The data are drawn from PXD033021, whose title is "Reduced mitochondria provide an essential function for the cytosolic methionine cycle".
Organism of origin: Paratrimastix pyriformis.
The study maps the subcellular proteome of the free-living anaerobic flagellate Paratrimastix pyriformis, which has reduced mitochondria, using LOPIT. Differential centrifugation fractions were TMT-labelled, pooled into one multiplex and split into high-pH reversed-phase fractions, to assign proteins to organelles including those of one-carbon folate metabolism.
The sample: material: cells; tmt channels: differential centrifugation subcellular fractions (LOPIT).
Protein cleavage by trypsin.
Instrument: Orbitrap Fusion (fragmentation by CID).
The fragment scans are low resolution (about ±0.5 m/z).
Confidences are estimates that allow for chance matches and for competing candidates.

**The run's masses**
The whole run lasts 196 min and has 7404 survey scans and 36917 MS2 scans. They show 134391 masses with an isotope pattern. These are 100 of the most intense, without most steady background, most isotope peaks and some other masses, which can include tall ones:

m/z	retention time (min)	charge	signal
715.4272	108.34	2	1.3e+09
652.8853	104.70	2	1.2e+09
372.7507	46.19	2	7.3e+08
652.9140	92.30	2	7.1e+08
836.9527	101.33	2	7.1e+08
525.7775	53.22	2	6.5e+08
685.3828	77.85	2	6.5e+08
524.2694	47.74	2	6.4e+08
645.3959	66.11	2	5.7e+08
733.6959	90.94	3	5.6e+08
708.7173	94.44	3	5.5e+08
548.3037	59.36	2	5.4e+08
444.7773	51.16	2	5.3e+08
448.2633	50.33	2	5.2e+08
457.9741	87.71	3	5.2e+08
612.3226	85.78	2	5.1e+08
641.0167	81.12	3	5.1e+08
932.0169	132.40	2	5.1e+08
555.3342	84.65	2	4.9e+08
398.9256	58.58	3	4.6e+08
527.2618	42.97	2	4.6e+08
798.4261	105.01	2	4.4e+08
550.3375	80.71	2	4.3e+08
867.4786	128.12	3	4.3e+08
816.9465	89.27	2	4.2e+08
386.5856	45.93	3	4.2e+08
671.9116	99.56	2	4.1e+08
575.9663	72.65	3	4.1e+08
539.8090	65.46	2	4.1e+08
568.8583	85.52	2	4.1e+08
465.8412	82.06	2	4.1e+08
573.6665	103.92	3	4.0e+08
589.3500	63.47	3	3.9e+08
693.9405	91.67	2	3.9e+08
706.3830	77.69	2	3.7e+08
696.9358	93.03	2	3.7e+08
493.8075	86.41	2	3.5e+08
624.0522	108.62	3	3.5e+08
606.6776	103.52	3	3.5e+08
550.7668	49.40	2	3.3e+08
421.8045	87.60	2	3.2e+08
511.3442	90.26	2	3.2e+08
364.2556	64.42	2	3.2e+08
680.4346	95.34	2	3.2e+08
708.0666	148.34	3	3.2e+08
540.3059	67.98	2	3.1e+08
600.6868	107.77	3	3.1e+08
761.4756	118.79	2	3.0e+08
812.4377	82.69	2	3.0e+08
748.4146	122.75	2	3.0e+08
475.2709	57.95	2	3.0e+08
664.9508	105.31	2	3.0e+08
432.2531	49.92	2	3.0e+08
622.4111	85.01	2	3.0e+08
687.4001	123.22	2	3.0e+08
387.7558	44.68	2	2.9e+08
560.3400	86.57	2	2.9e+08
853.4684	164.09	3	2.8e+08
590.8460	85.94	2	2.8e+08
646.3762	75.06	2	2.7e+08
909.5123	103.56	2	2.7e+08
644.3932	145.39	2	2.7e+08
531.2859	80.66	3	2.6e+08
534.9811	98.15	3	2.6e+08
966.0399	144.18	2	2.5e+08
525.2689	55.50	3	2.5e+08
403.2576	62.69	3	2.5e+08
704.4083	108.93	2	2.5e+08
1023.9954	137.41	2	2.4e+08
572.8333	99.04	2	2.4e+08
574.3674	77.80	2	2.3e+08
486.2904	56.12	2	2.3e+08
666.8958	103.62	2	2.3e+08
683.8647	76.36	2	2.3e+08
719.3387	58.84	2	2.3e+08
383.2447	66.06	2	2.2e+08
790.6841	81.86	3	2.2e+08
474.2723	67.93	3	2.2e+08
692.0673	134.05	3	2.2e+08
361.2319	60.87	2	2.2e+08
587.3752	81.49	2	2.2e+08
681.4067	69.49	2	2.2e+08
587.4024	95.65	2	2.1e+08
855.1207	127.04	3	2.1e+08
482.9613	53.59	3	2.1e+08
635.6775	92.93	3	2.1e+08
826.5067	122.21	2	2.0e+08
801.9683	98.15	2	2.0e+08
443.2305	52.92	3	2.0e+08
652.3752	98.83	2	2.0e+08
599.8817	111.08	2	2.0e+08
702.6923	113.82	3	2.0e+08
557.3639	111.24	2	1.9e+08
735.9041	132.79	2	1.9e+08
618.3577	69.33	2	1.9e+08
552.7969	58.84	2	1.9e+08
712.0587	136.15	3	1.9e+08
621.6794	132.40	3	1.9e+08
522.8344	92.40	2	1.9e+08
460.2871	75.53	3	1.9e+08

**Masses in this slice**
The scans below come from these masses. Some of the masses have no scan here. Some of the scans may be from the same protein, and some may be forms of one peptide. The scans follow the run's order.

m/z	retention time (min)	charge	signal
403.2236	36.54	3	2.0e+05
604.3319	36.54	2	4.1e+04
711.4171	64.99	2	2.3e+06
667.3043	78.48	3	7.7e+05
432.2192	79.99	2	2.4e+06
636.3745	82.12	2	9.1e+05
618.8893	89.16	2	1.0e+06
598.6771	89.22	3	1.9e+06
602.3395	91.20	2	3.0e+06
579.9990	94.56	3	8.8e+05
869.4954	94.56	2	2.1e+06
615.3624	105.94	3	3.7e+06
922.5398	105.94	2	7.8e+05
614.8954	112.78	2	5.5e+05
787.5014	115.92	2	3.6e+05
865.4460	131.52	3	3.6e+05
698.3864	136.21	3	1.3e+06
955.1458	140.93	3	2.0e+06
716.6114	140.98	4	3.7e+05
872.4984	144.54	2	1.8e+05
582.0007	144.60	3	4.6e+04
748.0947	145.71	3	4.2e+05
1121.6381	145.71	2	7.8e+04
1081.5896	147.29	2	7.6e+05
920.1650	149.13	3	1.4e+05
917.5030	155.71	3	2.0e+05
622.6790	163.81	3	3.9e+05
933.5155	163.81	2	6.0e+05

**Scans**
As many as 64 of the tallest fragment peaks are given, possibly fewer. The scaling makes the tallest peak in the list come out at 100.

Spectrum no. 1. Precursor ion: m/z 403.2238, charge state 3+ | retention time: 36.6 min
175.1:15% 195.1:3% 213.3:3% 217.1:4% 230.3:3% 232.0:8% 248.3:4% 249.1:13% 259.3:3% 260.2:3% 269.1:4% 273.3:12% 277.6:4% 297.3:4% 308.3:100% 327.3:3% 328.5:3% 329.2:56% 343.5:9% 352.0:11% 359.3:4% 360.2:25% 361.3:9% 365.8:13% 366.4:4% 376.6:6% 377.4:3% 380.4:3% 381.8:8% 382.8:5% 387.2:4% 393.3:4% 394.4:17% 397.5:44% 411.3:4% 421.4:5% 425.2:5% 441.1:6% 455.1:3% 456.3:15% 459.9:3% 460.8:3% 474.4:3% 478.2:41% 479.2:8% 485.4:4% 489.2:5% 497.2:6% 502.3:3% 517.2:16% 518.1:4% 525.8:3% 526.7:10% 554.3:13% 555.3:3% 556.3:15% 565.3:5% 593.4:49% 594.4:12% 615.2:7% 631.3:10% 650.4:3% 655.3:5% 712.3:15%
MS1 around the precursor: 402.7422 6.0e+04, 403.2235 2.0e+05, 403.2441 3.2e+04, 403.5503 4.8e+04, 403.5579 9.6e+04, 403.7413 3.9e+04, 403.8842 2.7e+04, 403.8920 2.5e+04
ID: [TMT6plex]-LIHHGMDR
Conf.: 0.99
Protein: T-complex protein 1 subunit eta (PAPYR_10108, A0ABQ8U6R9)
Peak annotations:
* 175.1 = y1
* 478.2 = y4
* 615.2 = y5
* 308.3 = y5++
* 456.3 = b2
* 593.4 = b3
* 365.8 = b4++
* 394.4 = b5++
* 517.2 = b7++
* 397.5 = p-H2O+++
* 479.2 = y4 M+1
* 594.4 = b3 M+1

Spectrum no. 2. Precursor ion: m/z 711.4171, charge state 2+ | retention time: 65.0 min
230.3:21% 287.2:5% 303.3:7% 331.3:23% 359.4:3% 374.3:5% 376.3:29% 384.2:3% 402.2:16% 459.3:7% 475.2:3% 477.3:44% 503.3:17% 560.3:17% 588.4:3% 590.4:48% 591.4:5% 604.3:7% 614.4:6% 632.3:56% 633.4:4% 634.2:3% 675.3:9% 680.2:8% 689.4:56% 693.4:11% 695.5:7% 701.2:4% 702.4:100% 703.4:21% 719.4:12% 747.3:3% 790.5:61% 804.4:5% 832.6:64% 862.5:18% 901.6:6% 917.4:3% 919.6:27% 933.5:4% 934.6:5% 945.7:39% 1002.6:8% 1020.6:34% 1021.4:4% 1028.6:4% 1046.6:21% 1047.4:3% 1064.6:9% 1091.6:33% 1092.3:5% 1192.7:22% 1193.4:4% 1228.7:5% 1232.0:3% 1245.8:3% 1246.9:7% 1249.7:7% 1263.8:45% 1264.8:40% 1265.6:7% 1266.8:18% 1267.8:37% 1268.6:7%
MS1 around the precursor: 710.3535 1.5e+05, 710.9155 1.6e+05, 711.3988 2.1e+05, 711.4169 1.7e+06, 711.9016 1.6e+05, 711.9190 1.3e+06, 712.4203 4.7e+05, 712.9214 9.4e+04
ID: [TMT6plex]-TATEAEITK[TMT6plex]
Conf.: 0.99
Protein: DnaJ subfamily B member 14 (PAPYR_2472, A0ABQ8UPD2)
Peak annotations:
* 376.3 = y1
* 477.3 = y2
* 590.4 = y3
* 719.4 = y4
* 790.5 = y5
* 919.6 = y6
* 1020.6 = y7
* 1091.6 = y8
* 331.3 = b1
* 402.2 = b2
* 503.3 = b3
* 632.3 = b4
* 832.6 = b6
* 945.7 = b7
* 1046.6 = b8
* 459.3 = y2-H2O
* 901.6 = y6-H2O
* 1002.6 = y7-H2O
* 384.2 = b2-H2O
* 614.4 = b4-H2O
* 1028.6 = b8-H2O
* 303.3 = a1
* 374.3 = a2
* 475.2 = a3
* 675.3 = a5
* 804.4 = a6
* 702.4 = p-H2O++
* 591.4 = y3 M+1
* 633.4 = b4 M+1
* 1021.4 = y7 M+1
* 1047.4 = b8 M+1

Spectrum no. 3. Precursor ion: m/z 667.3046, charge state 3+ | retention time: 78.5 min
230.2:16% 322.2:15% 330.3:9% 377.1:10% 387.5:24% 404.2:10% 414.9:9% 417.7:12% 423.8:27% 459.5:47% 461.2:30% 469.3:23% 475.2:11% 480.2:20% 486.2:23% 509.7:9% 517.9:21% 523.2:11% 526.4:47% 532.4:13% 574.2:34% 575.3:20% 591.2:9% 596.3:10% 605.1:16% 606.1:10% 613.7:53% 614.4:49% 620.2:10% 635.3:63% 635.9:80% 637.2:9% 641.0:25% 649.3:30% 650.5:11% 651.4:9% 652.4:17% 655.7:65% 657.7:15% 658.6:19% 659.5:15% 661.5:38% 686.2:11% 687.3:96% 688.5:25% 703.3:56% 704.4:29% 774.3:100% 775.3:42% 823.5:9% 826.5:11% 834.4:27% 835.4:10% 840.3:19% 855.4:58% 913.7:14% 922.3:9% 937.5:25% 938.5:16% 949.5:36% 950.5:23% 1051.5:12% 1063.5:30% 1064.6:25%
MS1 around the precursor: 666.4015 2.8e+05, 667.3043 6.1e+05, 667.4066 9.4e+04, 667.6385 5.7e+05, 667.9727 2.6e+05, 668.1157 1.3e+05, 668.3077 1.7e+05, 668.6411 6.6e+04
ID: [TMT6plex]-SSGPEFDNYAEDHFR
Conf.: 0.99
Protein: DnaJ subfamily B member 14 (PAPYR_2472, A0ABQ8UPD2)
Peak annotations:
* 322.2 = y2
* 230.2 = y3++
* 574.2 = y4
* 703.3 = y5
* 774.3 = y6
* 937.5 = y7
* 469.3 = y7++
* 1051.5 = y8
* 526.4 = y8++
* 404.2 = b2
* 461.2 = b3
* 687.3 = b5
* 834.4 = b6
* 949.5 = b7
* 475.2 = b7++
* 1063.5 = b8
* 532.4 = b8++
* 613.7 = b9++
* 649.3 = b10++
* 913.7 = b14++
* 661.5 = p-H2O+++
* 688.5 = b5 M+1
* 704.4 = y5 M+1
* 775.3 = y6 M+1
* 835.4 = b6 M+1
* 938.5 = y7 M+1
* 950.5 = b7 M+1
* 1064.6 = b8 M+1

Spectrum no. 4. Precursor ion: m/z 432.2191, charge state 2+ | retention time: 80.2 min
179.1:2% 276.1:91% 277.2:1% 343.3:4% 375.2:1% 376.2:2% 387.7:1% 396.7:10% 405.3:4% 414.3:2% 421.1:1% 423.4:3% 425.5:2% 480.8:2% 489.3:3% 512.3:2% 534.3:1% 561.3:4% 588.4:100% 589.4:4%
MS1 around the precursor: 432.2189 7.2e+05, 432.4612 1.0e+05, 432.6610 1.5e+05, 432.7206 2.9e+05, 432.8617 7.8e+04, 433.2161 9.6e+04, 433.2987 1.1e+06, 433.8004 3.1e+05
ID: [Acetyl]-M[Oxidation]SVLEAR
Conf.: 0.35
Protein: Uncharacterized protein (PAPYR_8317, A0ABQ8UGH5), if the peptide is right
Peak annotations:
* 376.2 = b3
* 489.3 = b4
* 423.4 = p-H2O++

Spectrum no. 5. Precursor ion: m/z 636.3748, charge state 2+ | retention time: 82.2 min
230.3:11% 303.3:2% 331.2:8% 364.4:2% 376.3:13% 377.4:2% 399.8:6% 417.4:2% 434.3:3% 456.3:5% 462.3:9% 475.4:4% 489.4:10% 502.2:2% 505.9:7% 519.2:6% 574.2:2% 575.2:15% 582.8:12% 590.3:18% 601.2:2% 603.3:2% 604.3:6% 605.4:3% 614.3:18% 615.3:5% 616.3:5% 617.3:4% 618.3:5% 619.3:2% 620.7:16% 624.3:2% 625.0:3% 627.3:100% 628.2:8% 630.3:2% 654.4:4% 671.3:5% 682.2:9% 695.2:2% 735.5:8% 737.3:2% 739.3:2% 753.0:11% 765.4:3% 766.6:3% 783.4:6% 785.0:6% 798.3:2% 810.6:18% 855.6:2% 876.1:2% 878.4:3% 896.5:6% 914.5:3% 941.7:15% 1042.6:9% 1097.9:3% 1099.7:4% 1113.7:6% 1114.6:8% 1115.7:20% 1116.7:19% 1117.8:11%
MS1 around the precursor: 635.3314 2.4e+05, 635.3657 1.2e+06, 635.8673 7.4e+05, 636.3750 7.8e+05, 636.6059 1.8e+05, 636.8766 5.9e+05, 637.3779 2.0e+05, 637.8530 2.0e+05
ID: [TMT6plex]-TMGYTLK[TMT6plex]
Conf.: 0.99
Protein: Histone deacetylase 6 (PAPYR_8410, A0ABQ8UAP2)
Peak annotations:
* 376.3 = y1
* 489.4 = y2
* 590.3 = y3
* 810.6 = y5
* 941.7 = y6
* 331.2 = b1
* 462.3 = b2
* 519.2 = b3
* 682.2 = b4
* 783.4 = b5
* 896.5 = b6
* 735.5 = y4-H2O
* 765.4 = b5-H2O
* 878.4 = b6-H2O
* 303.3 = a1
* 434.3 = a2
* 654.4 = a4
* 627.3 = p-H2O++

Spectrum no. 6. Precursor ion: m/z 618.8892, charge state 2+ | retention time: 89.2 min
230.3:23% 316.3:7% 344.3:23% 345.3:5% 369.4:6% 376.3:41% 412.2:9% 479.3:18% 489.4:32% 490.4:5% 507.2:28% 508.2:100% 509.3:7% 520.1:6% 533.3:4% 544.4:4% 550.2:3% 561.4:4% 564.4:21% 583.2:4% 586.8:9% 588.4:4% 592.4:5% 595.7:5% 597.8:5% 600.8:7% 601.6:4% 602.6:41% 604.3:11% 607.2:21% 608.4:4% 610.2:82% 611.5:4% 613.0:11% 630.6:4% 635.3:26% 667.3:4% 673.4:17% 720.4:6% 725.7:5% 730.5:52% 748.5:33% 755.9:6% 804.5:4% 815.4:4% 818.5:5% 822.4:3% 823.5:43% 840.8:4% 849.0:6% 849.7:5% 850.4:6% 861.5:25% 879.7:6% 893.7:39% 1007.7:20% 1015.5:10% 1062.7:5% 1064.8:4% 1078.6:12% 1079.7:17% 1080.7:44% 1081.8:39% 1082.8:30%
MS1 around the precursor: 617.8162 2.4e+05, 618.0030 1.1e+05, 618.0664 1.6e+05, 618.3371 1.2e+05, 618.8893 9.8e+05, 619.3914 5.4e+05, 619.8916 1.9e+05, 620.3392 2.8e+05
ID: [TMT6plex]-NYGALLK[TMT6plex]
Conf.: 0.99
Protein: Histone deacetylase 6 (PAPYR_8410, A0ABQ8UAP2)
Peak annotations:
* 376.3 = y1
* 489.4 = y2
* 602.6 = y3
* 673.4 = y4
* 730.5 = y5
* 893.7 = y6
* 344.3 = b1
* 507.2 = b2
* 564.4 = b3
* 635.3 = b4
* 748.5 = b5
* 861.5 = b6
* 316.3 = a1
* 479.3 = a2
* 720.4 = a5
* 610.2 = p-H2O++

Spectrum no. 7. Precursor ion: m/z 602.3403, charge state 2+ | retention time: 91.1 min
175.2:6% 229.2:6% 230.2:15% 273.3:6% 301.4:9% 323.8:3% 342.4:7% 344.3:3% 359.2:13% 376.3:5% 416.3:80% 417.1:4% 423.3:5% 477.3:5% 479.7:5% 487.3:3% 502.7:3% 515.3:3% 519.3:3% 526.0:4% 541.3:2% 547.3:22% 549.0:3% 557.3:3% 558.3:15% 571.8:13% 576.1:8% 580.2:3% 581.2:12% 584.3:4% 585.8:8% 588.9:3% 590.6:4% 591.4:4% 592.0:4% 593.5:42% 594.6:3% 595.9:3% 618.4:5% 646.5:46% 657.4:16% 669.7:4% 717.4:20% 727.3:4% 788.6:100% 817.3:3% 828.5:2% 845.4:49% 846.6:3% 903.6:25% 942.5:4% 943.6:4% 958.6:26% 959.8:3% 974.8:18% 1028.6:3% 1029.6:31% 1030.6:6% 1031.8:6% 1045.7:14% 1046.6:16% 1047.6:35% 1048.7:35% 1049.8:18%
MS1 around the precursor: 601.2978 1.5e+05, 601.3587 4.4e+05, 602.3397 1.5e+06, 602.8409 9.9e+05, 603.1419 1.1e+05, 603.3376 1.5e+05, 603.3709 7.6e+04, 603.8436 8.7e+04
ID: [TMT6plex]-ADMVAQLAR
Conf.: 0.99
Protein: Ubiquitin carboxyl-terminal hydrolase 47 C-terminal domain-containing protein (PAPYR_2407, A0ABQ8UQB4)
Peak annotations:
* 175.2 = y1
* 359.2 = y3
* 487.3 = y4
* 558.3 = y5
* 657.4 = y6
* 788.6 = y7
* 903.6 = y8
* 301.4 = b1
* 416.3 = b2
* 547.3 = b3
* 646.5 = b4
* 717.4 = b5
* 845.4 = b6
* 958.6 = b7
* 1029.6 = b8
* 229.2 = y2-NH3
* 342.4 = y3-NH3
* 541.3 = y5-NH3
* 828.5 = b6-NH3
* 273.3 = a1
* 519.3 = a3
* 618.4 = a4
* 593.5 = p-H2O++
* 417.1 = b2 M+1
* 846.6 = b6 M+1
* 1030.6 = b8 M+1

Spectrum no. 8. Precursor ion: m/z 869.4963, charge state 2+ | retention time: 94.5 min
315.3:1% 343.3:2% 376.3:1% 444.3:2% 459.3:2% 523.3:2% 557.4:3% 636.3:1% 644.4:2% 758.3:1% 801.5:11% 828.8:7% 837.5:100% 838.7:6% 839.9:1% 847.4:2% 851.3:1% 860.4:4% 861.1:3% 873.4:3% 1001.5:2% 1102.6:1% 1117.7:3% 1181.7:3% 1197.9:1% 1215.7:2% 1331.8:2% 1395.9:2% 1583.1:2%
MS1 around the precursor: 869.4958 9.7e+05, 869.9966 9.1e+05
ID: [TMT6plex]-ITISNDGATIM[Oxidation]K[TMT6plex]
Conf.: 0.99
Protein: T-complex protein 1 subunit eta (PAPYR_10108, A0ABQ8U6R9)
Peak annotations:
* 376.3 = y1
* 523.3 = y2
* 636.3 = y3
* 1181.7 = y9
* 1395.9 = y11
* 343.3 = b1
* 444.3 = b2
* 557.4 = b3
* 644.4 = b4
* 873.4 = b6
* 1001.5 = b8
* 1102.6 = b9
* 1215.7 = b10
* 315.3 = a1
* 860.4 = p-H2O++

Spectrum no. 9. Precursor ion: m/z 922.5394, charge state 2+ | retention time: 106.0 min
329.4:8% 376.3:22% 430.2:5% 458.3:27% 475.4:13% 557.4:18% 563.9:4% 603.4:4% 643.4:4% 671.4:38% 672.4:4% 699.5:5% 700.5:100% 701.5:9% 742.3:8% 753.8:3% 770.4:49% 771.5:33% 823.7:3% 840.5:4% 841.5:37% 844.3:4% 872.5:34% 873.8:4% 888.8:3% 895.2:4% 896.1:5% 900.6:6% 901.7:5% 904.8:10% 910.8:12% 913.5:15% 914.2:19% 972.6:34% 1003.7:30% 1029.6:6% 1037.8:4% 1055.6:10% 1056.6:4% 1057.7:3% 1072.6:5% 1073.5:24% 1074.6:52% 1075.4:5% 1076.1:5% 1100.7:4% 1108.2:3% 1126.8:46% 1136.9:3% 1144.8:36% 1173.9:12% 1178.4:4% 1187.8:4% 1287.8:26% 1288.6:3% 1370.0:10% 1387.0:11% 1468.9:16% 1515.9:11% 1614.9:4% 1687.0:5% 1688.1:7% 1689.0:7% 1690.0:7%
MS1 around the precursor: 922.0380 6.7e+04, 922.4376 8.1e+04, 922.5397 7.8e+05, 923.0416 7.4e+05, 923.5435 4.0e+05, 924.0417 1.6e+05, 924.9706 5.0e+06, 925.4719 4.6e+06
ID: [TMT6plex]-VEVNVAMTAPQVK[TMT6plex]
Conf.: 0.99
Protein: Ubiquitin carboxyl-terminal hydrolase 47 C-terminal domain-containing protein (PAPYR_2407, A0ABQ8UQB4)
Peak annotations:
* 376.3 = y1
* 475.4 = y2
* 603.4 = y3
* 700.5 = y4
* 872.5 = y6
* 1003.7 = y7
* 1074.6 = y8
* 1173.9 = y9
* 1287.8 = y10
* 1387.0 = y11
* 1515.9 = y12
* 329.4 = b1
* 458.3 = b2
* 557.4 = b3
* 671.4 = b4
* 770.4 = b5
* 841.5 = b6
* 972.6 = b7
* 1073.5 = b8
* 1144.8 = b9
* 1468.9 = b12
* 823.7 = b6-H2O
* 1055.6 = b8-H2O
* 430.2 = a2
* 643.4 = a4
* 913.5 = p-H2O++
* 672.4 = b4 M+1
* 701.5 = y4 M+1
* 1288.6 = y10 M+1

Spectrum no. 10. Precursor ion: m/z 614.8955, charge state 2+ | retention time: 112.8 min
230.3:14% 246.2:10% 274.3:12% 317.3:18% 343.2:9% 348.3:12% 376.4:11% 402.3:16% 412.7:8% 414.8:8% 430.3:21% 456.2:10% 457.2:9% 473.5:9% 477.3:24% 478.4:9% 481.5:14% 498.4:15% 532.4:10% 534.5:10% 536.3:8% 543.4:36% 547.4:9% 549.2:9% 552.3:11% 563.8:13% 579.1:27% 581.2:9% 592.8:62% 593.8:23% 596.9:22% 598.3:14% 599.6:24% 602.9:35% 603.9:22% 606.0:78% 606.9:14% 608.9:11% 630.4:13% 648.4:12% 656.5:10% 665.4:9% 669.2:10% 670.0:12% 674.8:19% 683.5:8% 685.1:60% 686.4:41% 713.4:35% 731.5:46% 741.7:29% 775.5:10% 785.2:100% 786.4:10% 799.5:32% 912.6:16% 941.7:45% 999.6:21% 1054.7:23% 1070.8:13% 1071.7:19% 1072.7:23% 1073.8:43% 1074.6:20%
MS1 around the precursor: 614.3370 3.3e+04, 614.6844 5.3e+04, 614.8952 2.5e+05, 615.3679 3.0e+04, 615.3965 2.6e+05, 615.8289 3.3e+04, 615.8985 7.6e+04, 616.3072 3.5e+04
ID: [TMT6plex]-SLLSTPLLR
Conf.: 0.99
Protein: Rab7/RabGfamily small GTPase (PAPYR_11314, A0ABQ8U9P7)
Peak annotations:
* 498.4 = y4
* 686.4 = y6
* 799.5 = y7
* 912.6 = y8
* 317.3 = b1
* 430.3 = b2
* 543.4 = b3
* 630.4 = b4
* 731.5 = b5
* 941.7 = b7
* 1054.7 = b8
* 713.4 = b5-H2O
* 402.3 = a2
* 606.0 = p-H2O++

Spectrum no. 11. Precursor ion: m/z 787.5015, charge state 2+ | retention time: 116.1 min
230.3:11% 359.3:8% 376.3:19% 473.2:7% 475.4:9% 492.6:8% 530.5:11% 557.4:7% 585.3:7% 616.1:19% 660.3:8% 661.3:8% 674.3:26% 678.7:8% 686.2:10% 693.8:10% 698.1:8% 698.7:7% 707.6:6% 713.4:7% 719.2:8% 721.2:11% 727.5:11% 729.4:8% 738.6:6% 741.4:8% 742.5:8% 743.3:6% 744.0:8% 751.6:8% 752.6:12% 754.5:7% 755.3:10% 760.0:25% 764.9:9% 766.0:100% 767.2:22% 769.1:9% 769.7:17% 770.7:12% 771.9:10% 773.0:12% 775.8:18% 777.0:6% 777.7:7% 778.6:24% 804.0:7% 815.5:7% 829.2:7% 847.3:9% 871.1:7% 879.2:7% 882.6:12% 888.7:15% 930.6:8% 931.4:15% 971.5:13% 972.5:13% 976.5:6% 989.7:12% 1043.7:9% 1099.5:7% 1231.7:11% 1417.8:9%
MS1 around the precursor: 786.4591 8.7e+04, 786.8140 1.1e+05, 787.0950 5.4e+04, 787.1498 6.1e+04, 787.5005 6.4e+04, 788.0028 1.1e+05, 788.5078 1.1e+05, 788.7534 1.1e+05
ID: [TMT6plex]-ELITTIAQVK[TMT6plex]
Conf.: 0.99
Protein: F-box domain-containing protein (PAPYR_908, A0ABQ8UW17)
Peak annotations:
* 376.3 = y1
* 475.4 = y2
* 674.3 = y4
* 888.7 = y6
* 989.7 = y7
* 359.3 = b1
* 686.2 = b4
* 971.5 = b7
* 1099.5 = b8
* 882.6 = b6-H2O
* 557.4 = a3
* 778.6 = p-H2O++

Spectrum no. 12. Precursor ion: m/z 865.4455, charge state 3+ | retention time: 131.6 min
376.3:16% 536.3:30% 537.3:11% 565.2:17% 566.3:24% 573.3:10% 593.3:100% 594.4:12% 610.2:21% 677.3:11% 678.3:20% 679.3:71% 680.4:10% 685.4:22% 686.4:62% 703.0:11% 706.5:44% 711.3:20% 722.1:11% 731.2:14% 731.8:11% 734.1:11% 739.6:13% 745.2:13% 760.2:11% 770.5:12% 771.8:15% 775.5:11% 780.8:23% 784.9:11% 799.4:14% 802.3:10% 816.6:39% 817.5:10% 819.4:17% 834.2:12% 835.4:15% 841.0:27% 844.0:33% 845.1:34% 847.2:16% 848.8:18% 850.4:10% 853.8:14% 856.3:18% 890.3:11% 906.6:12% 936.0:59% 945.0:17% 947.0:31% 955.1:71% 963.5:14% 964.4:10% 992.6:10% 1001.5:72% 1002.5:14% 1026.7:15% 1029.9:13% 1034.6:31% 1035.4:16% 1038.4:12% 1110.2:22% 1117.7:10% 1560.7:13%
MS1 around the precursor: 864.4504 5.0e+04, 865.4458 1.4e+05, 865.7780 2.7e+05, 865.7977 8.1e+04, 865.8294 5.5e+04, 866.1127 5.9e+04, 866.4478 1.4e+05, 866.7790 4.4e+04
ID: [TMT6plex]-IVMEGGDADTN[Deamidated]GAVAGSLLGC[Carbamidomethyl]K[TMT6plex]
Conf.: 0.85
Protein: Histone deacetylase 6 (PAPYR_8410, A0ABQ8UAP2)
Peak annotations:
* 376.3 = y1
* 536.3 = y2
* 593.3 = y3
* 706.5 = y4
* 819.4 = y5
* 906.6 = y6
* 963.5 = y7
* 1034.6 = y8
* 739.6 = y13++
* 890.3 = y16++
* 947.0 = y18++
* 573.3 = b3
* 1560.7 = b14
* 780.8 = b14++
* 816.6 = b15++
* 845.1 = b16++
* 945.0 = b18++
* 1001.5 = b19++
* 1029.9 = b20++
* 1110.2 = b21++
* 936.0 = b18-H2O++
* 992.6 = b19-H2O++
* 537.3 = y2 M+1
* 594.4 = y3 M+1
* 964.4 = y7 M+1
* 1035.4 = y8 M+1

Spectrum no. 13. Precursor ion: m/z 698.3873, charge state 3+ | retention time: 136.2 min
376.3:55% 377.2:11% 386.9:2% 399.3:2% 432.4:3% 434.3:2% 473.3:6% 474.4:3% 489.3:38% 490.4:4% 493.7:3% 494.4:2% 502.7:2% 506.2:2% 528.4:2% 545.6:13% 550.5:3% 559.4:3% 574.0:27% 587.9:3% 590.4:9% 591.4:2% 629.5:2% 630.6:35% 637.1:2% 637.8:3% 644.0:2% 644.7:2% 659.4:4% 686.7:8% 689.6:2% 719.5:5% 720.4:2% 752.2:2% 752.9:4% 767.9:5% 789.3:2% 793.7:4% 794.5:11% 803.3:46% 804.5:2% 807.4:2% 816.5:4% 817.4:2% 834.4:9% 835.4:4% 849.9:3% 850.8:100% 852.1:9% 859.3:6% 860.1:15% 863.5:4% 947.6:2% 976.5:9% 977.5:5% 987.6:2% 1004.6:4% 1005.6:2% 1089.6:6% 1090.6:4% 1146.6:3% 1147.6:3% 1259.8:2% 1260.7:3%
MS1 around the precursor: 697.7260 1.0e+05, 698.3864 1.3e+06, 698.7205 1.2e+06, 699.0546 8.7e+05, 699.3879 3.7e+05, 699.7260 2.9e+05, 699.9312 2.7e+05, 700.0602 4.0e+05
ID: [TMT6plex]-EAC[Carbamidomethyl]C[Carbamidomethyl]LILGIDETIK[TMT6plex]
Conf.: 0.99
Protein: T-complex protein 1 subunit eta (PAPYR_10108, A0ABQ8U6R9)
Peak annotations:
* 376.3 = y1
* 489.3 = y2
* 590.4 = y3
* 719.5 = y4
* 834.4 = y5
* 947.6 = y6
* 1004.6 = y7
* 559.4 = y8++
* 863.5 = b5
* 976.5 = b6
* 1089.6 = b7
* 545.6 = b7++
* 1146.6 = b8
* 574.0 = b8++
* 630.6 = b9++
* 803.3 = b12++
* 816.5 = y5-H2O
* 850.8 = b13-H2O++
* 377.2 = y1 M+1
* 490.4 = y2 M+1
* 591.4 = y3 M+1
* 720.4 = y4 M+1
* 977.5 = b6 M+1
* 1005.6 = y7 M+1
* 1090.6 = b7 M+1
* 1147.6 = b8 M+1

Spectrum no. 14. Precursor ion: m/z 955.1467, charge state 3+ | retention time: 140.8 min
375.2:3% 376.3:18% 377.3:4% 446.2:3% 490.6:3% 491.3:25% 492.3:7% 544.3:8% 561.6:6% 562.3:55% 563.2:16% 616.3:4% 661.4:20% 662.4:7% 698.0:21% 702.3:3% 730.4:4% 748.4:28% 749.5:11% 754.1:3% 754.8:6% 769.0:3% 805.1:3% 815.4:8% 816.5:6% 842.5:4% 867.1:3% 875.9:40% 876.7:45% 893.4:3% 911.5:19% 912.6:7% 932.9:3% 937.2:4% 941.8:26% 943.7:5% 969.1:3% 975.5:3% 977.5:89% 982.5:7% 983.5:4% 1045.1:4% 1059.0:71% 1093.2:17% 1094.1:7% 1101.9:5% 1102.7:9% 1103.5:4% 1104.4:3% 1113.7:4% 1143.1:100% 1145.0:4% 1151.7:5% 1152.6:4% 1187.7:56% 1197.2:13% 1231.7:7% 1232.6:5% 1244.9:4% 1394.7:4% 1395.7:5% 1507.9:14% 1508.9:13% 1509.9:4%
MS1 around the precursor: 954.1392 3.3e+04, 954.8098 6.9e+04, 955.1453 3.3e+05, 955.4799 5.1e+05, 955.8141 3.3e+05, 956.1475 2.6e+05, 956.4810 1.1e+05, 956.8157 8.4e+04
ID: [TMT6plex]-LAC[Carbamidomethyl]QLC[Carbamidomethyl]QQYINEMAYSVADK[TMT6plex]
Conf.: 0.99
Protein: T-complex protein 1 subunit eta (PAPYR_10108, A0ABQ8U6R9)
Peak annotations:
* 376.3 = y1
* 491.3 = y2
* 562.3 = y3
* 661.4 = y4
* 748.4 = y5
* 911.5 = y6
* 982.5 = y7
* 1113.7 = y8
* 702.3 = b4
* 815.4 = b5
* 975.5 = b6
* 1231.7 = b8
* 1394.7 = b9
* 698.0 = b9++
* 1507.9 = b10
* 875.9 = b12++
* 941.8 = b13++
* 977.5 = b14++
* 1059.0 = b15++
* 1101.9 = b16++
* 1151.7 = b17++
* 544.3 = y3-H2O
* 730.4 = y5-H2O
* 893.4 = y6-H2O
* 1093.2 = b16-H2O++
* 377.3 = y1 M+1
* 492.3 = y2 M+1
* 563.2 = y3 M+1
* 662.4 = y4 M+1
* 749.5 = y5 M+1
* 912.6 = y6 M+1
* 983.5 = y7 M+1
* 1232.6 = b8 M+1
* 1508.9 = b10 M+1

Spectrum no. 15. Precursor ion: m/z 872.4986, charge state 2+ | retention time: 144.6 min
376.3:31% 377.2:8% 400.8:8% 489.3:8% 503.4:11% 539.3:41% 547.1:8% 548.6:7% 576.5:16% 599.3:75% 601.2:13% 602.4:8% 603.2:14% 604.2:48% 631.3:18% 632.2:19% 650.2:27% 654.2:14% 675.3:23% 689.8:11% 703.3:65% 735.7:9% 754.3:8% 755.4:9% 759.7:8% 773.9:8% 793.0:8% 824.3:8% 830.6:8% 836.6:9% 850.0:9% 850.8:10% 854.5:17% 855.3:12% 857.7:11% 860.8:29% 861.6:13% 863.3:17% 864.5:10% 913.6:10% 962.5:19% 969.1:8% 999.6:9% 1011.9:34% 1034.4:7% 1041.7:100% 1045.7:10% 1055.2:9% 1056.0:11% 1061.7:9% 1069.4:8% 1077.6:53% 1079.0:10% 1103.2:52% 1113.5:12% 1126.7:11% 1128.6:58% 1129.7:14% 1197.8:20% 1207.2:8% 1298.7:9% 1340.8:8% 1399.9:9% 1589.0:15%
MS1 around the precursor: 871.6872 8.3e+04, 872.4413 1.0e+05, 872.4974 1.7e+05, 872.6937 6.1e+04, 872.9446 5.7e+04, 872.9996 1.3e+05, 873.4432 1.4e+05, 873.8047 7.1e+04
ID: [TMT6plex]-DTTGVPLAEMLVLR
Conf.: 0.99
Protein: Ubiquitin carboxyl-terminal hydrolase 47 C-terminal domain-containing protein (PAPYR_2407, A0ABQ8UQB4)
Peak annotations:
* 631.3 = y5
* 1041.7 = y9
* 1197.8 = y11
* 599.3 = y11++
* 1298.7 = y12
* 650.2 = y12++
* 1399.9 = y13
* 547.1 = b3
* 604.2 = b4
* 703.3 = b5
* 913.6 = b7
* 1113.5 = b9
* 1340.8 = b11-NH3
* 675.3 = a5
* 863.3 = p-H2O++

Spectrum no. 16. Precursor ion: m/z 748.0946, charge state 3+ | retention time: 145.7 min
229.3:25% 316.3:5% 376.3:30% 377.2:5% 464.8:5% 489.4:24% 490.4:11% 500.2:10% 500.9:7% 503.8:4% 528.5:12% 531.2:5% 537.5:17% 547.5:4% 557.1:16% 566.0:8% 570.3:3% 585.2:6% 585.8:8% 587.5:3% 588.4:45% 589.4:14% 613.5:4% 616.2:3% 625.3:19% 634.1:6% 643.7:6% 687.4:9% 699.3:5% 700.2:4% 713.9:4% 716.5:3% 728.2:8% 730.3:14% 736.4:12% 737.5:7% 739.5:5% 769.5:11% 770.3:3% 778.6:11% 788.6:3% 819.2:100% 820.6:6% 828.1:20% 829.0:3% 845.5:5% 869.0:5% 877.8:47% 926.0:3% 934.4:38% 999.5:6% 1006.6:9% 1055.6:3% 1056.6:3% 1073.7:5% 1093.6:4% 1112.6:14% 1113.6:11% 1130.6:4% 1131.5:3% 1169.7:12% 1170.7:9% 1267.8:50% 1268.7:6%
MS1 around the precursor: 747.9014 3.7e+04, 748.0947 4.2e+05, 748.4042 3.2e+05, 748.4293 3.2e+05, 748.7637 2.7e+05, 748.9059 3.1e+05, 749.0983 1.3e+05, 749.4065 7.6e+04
ID: [TMT6plex]-WDPATQALGPMGTVVLK[TMT6plex]
Conf.: 0.99
Protein: Ubiquitin carboxyl-terminal hydrolase 47 C-terminal domain-containing protein (PAPYR_2407, A0ABQ8UQB4)
Peak annotations:
* 376.3 = y1
* 489.4 = y2
* 588.4 = y3
* 788.6 = y5
* 845.5 = y6
* 1073.7 = y8
* 537.5 = y8++
* 1130.6 = y9
* 566.0 = y9++
* 531.2 = b2
* 999.5 = b7
* 1112.6 = b8
* 1169.7 = b9
* 585.8 = b9++
* 634.1 = b10++
* 778.6 = b13++
* 828.1 = b14++
* 877.8 = b15++
* 934.4 = b16++
* 528.5 = y8-H2O++
* 613.5 = y10-H2O++
* 769.5 = b13-H2O++
* 819.2 = b14-H2O++
* 557.1 = b8++ or y9-H2O++
* 377.2 = y1 M+1
* 490.4 = y2 M+1
* 589.4 = y3 M+1
* 1113.6 = b8 M+1
* 1131.5 = y9 M+1
* 1170.7 = b9 M+1

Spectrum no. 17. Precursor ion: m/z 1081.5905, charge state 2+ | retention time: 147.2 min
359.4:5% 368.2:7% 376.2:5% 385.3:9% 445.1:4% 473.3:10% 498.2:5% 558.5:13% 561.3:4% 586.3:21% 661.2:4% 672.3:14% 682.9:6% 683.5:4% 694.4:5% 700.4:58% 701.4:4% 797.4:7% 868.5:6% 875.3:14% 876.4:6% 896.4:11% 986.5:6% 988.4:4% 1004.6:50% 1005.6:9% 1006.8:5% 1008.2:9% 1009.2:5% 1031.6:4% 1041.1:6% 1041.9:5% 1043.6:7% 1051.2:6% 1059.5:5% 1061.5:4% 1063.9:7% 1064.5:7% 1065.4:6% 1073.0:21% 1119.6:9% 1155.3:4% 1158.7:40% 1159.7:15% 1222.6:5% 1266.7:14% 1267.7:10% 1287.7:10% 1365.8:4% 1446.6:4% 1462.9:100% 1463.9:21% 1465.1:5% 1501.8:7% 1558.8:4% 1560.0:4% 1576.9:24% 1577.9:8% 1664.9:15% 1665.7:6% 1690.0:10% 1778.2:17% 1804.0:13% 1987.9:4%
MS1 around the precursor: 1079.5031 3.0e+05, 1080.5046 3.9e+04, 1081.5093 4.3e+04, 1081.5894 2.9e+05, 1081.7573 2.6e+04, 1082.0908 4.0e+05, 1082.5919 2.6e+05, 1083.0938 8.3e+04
ID: unidentified

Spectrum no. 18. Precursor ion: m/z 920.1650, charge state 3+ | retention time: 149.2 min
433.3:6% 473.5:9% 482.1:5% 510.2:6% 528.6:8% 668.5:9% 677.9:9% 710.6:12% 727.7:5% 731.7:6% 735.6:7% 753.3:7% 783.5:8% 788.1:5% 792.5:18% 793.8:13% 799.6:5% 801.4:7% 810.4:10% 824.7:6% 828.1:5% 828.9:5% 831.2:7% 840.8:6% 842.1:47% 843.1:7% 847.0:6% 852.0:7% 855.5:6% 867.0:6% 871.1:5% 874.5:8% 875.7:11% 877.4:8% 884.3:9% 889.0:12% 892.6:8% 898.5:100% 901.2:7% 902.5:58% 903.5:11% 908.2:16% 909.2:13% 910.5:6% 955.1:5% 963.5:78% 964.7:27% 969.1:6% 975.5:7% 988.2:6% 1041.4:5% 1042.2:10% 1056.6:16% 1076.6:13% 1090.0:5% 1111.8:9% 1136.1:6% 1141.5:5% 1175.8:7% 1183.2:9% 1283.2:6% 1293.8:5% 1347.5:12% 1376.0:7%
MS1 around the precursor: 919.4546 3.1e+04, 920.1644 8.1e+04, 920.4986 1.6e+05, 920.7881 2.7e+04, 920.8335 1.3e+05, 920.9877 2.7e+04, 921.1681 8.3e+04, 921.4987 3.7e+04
ID: [TMT6plex]-HFWEQVPTVTEVLPGVTVFTSR
Conf.: 0.99
Protein: Amino acid transporter (PAPYR_111, A0ABQ8UUV7)
Peak annotations:
* 510.2 = y4
* 710.6 = y6
* 963.5 = y9
* 1076.6 = y10
* 1175.8 = y11
* 852.0 = y16++
* 1056.6 = b6
* 842.1 = b12++
* 898.5 = b13++
* 975.5 = b15++
* 892.6 = y17-H2O++
* 792.5 = b11++ or y7-NH3
* 964.7 = y9 M+1

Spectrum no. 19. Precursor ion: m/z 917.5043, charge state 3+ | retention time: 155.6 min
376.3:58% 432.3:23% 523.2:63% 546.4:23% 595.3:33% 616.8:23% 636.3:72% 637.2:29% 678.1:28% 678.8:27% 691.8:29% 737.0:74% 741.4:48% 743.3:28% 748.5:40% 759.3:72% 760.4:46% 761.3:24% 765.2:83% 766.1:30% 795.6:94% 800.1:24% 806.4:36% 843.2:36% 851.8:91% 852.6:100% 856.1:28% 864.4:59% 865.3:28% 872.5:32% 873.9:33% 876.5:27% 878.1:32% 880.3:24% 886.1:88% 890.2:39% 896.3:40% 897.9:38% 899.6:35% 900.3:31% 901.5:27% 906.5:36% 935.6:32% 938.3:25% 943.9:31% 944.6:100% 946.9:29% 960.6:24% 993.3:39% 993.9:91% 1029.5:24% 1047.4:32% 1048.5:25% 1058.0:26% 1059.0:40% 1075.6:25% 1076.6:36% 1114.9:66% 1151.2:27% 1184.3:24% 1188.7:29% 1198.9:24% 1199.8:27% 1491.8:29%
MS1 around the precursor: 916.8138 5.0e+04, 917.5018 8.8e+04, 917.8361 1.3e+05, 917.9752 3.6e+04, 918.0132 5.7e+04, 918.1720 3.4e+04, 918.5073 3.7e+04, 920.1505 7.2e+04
ID: [TMT6plex]-SQDAEIGDGTTSVVLIAVELM[Oxidation]K[TMT6plex]
Conf.: 0.90
Protein: T-complex protein 1 subunit eta (PAPYR_10108, A0ABQ8U6R9)
Peak annotations:
* 376.3 = y1
* 523.2 = y2
* 636.3 = y3
* 765.2 = y4
* 864.4 = y5
* 935.6 = y6
* 795.6 = b14++
* 851.8 = b15++
* 943.9 = b17++
* 993.9 = b18++
* 1058.0 = b19++
* 1114.9 = b20++
* 743.3 = b5-NH3
* 737.0 = b13-H2O++
* 899.6 = b16-H2O++
* 637.2 = y3 M+1
* 766.1 = y4 M+1
* 865.3 = y5 M+1

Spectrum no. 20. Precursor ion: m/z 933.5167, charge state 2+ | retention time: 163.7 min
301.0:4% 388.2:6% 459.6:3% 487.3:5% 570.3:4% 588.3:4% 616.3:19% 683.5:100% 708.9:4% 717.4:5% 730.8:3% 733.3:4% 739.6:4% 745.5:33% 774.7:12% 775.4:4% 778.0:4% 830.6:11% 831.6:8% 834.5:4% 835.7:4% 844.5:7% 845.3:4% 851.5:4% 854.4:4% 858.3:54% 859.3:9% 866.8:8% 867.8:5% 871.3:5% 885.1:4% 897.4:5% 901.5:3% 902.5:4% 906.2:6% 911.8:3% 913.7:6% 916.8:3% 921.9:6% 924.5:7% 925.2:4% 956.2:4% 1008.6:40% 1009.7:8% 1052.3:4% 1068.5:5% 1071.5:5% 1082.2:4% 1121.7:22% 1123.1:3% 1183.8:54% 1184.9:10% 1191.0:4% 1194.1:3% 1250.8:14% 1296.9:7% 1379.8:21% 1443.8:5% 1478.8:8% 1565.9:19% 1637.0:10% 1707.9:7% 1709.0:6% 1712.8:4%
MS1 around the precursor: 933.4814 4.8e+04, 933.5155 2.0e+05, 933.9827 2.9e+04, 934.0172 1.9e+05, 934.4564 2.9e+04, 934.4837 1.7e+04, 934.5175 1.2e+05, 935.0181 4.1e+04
ID: [TMT6plex]-ASVEELPLDLFFTR
Conf.: 0.99
Protein: Uncharacterized protein (PAPYR_9025, A0ABQ8U9E8)
Peak annotations:
* 570.3 = y4
* 683.5 = y5
* 1008.6 = y8
* 1121.7 = y9
* 1250.8 = y10
* 1379.8 = y11
* 1478.8 = y12
* 1565.9 = y13
* 388.2 = b2
* 487.3 = b3
* 616.3 = b4
* 745.5 = b5
* 858.3 = b6
* 1068.5 = b8
* 1183.8 = b9
* 1296.9 = b10
* 1443.8 = b11
* 774.7 = y13-H2O++
* 459.6 = a3
* 588.3 = a4
* 717.4 = a5
* 830.6 = a6
* 859.3 = b6 M+1
* 1009.7 = y8 M+1
* 1184.9 = b9 M+1

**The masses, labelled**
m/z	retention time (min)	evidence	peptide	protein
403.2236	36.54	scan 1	[TMT6plex]-LIHHGMDR	T-complex protein 1 subunit eta (A0ABQ8U6R9)
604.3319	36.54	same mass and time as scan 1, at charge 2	[TMT6plex]-LIHHGMDR	T-complex protein 1 subunit eta (A0ABQ8U6R9)
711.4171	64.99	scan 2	[TMT6plex]-TATEAEITK[TMT6plex]	DnaJ subfamily B member 14 (A0ABQ8UPD2)
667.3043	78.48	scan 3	[TMT6plex]-SSGPEFDNYAEDHFR	DnaJ subfamily B member 14 (A0ABQ8UPD2)
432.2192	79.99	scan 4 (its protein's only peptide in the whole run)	[Acetyl]-M[Oxidation]SVLEAR (only a guess)	Uncharacterized protein (A0ABQ8UGH5), if the peptide is right (rests on one peptide)
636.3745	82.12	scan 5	[TMT6plex]-TMGYTLK[TMT6plex]	Histone deacetylase 6 (A0ABQ8UAP2)
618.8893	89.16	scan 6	[TMT6plex]-NYGALLK[TMT6plex]	Histone deacetylase 6 (A0ABQ8UAP2)
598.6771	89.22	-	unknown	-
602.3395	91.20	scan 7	[TMT6plex]-ADMVAQLAR	Ubiquitin carboxyl-terminal hydrolase 47 C-terminal domain-containing protein (A0ABQ8UQB4)
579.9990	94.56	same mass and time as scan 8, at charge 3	[TMT6plex]-ITISNDGATIM[Oxidation]K[TMT6plex]	T-complex protein 1 subunit eta (A0ABQ8U6R9)
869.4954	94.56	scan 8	[TMT6plex]-ITISNDGATIM[Oxidation]K[TMT6plex]	T-complex protein 1 subunit eta (A0ABQ8U6R9)
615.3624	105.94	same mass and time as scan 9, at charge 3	[TMT6plex]-VEVNVAMTAPQVK[TMT6plex]	Ubiquitin carboxyl-terminal hydrolase 47 C-terminal domain-containing protein (A0ABQ8UQB4)
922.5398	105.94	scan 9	[TMT6plex]-VEVNVAMTAPQVK[TMT6plex]	Ubiquitin carboxyl-terminal hydrolase 47 C-terminal domain-containing protein (A0ABQ8UQB4)
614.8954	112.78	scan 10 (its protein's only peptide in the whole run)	[TMT6plex]-SLLSTPLLR	Rab7/RabGfamily small GTPase (A0ABQ8U9P7) (rests on one peptide)
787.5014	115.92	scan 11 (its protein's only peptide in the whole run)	[TMT6plex]-ELITTIAQVK[TMT6plex]	F-box domain-containing protein (A0ABQ8UW17) (rests on one peptide)
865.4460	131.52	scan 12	[TMT6plex]-IVMEGGDADTN[Deamidated]GAVAGSLLGC[Carbamidomethyl]K[TMT6plex]	Histone deacetylase 6 (A0ABQ8UAP2)
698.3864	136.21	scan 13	[TMT6plex]-EAC[Carbamidomethyl]C[Carbamidomethyl]LILGIDETIK[TMT6plex]	T-complex protein 1 subunit eta (A0ABQ8U6R9)
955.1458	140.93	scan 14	[TMT6plex]-LAC[Carbamidomethyl]QLC[Carbamidomethyl]QQYINEMAYSVADK[TMT6plex]	T-complex protein 1 subunit eta (A0ABQ8U6R9)
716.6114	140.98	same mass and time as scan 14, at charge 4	[TMT6plex]-LAC[Carbamidomethyl]QLC[Carbamidomethyl]QQYINEMAYSVADK[TMT6plex]	T-complex protein 1 subunit eta (A0ABQ8U6R9)
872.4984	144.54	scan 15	[TMT6plex]-DTTGVPLAEMLVLR	Ubiquitin carboxyl-terminal hydrolase 47 C-terminal domain-containing protein (A0ABQ8UQB4)
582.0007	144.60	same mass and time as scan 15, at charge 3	[TMT6plex]-DTTGVPLAEMLVLR	Ubiquitin carboxyl-terminal hydrolase 47 C-terminal domain-containing protein (A0ABQ8UQB4)
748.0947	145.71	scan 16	[TMT6plex]-WDPATQALGPMGTVVLK[TMT6plex]	Ubiquitin carboxyl-terminal hydrolase 47 C-terminal domain-containing protein (A0ABQ8UQB4)
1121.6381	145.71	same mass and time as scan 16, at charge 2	[TMT6plex]-WDPATQALGPMGTVVLK[TMT6plex]	Ubiquitin carboxyl-terminal hydrolase 47 C-terminal domain-containing protein (A0ABQ8UQB4)
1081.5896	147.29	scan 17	unknown	-
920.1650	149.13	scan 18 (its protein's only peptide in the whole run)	[TMT6plex]-HFWEQVPTVTEVLPGVTVFTSR	Amino acid transporter (A0ABQ8UUV7) (rests on one peptide)
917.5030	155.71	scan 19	[TMT6plex]-SQDAEIGDGTTSVVLIAVELM[Oxidation]K[TMT6plex]	T-complex protein 1 subunit eta (A0ABQ8U6R9)
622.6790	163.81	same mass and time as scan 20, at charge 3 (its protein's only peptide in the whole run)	[TMT6plex]-ASVEELPLDLFFTR	Uncharacterized protein (A0ABQ8U9E8) (rests on one peptide)
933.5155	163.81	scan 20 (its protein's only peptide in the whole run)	[TMT6plex]-ASVEELPLDLFFTR	Uncharacterized protein (A0ABQ8U9E8) (rests on one peptide)

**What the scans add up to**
- Scans 1, 8, 13, 14 and 19: 5 peptides of T-complex protein 1 subunit eta (PAPYR_10108, A0ABQ8U6R9). These scans cover residues 26-45, 63-84, 105-124 and 486-499 of its 537 residues.
- Scans 2 and 3: 2 peptides of DnaJ subfamily B member 14 (PAPYR_2472, A0ABQ8UPD2). These scans cover residues 43-51 and 264-278 of its 333 residues.
- Scans 5, 6 and 12: 3 peptides of Histone deacetylase 6 (PAPYR_8410, A0ABQ8UAP2). These scans cover residues 197-203, 569-575 and 597-618 of its 722 residues.
- Scans 7, 9, 15 and 16: 4 peptides of Ubiquitin carboxyl-terminal hydrolase 47 C-terminal domain-containing protein (PAPYR_2407, A0ABQ8UQB4). These scans cover residues 27-40, 266-278, 367-383 and 389-397 of its 529 residues.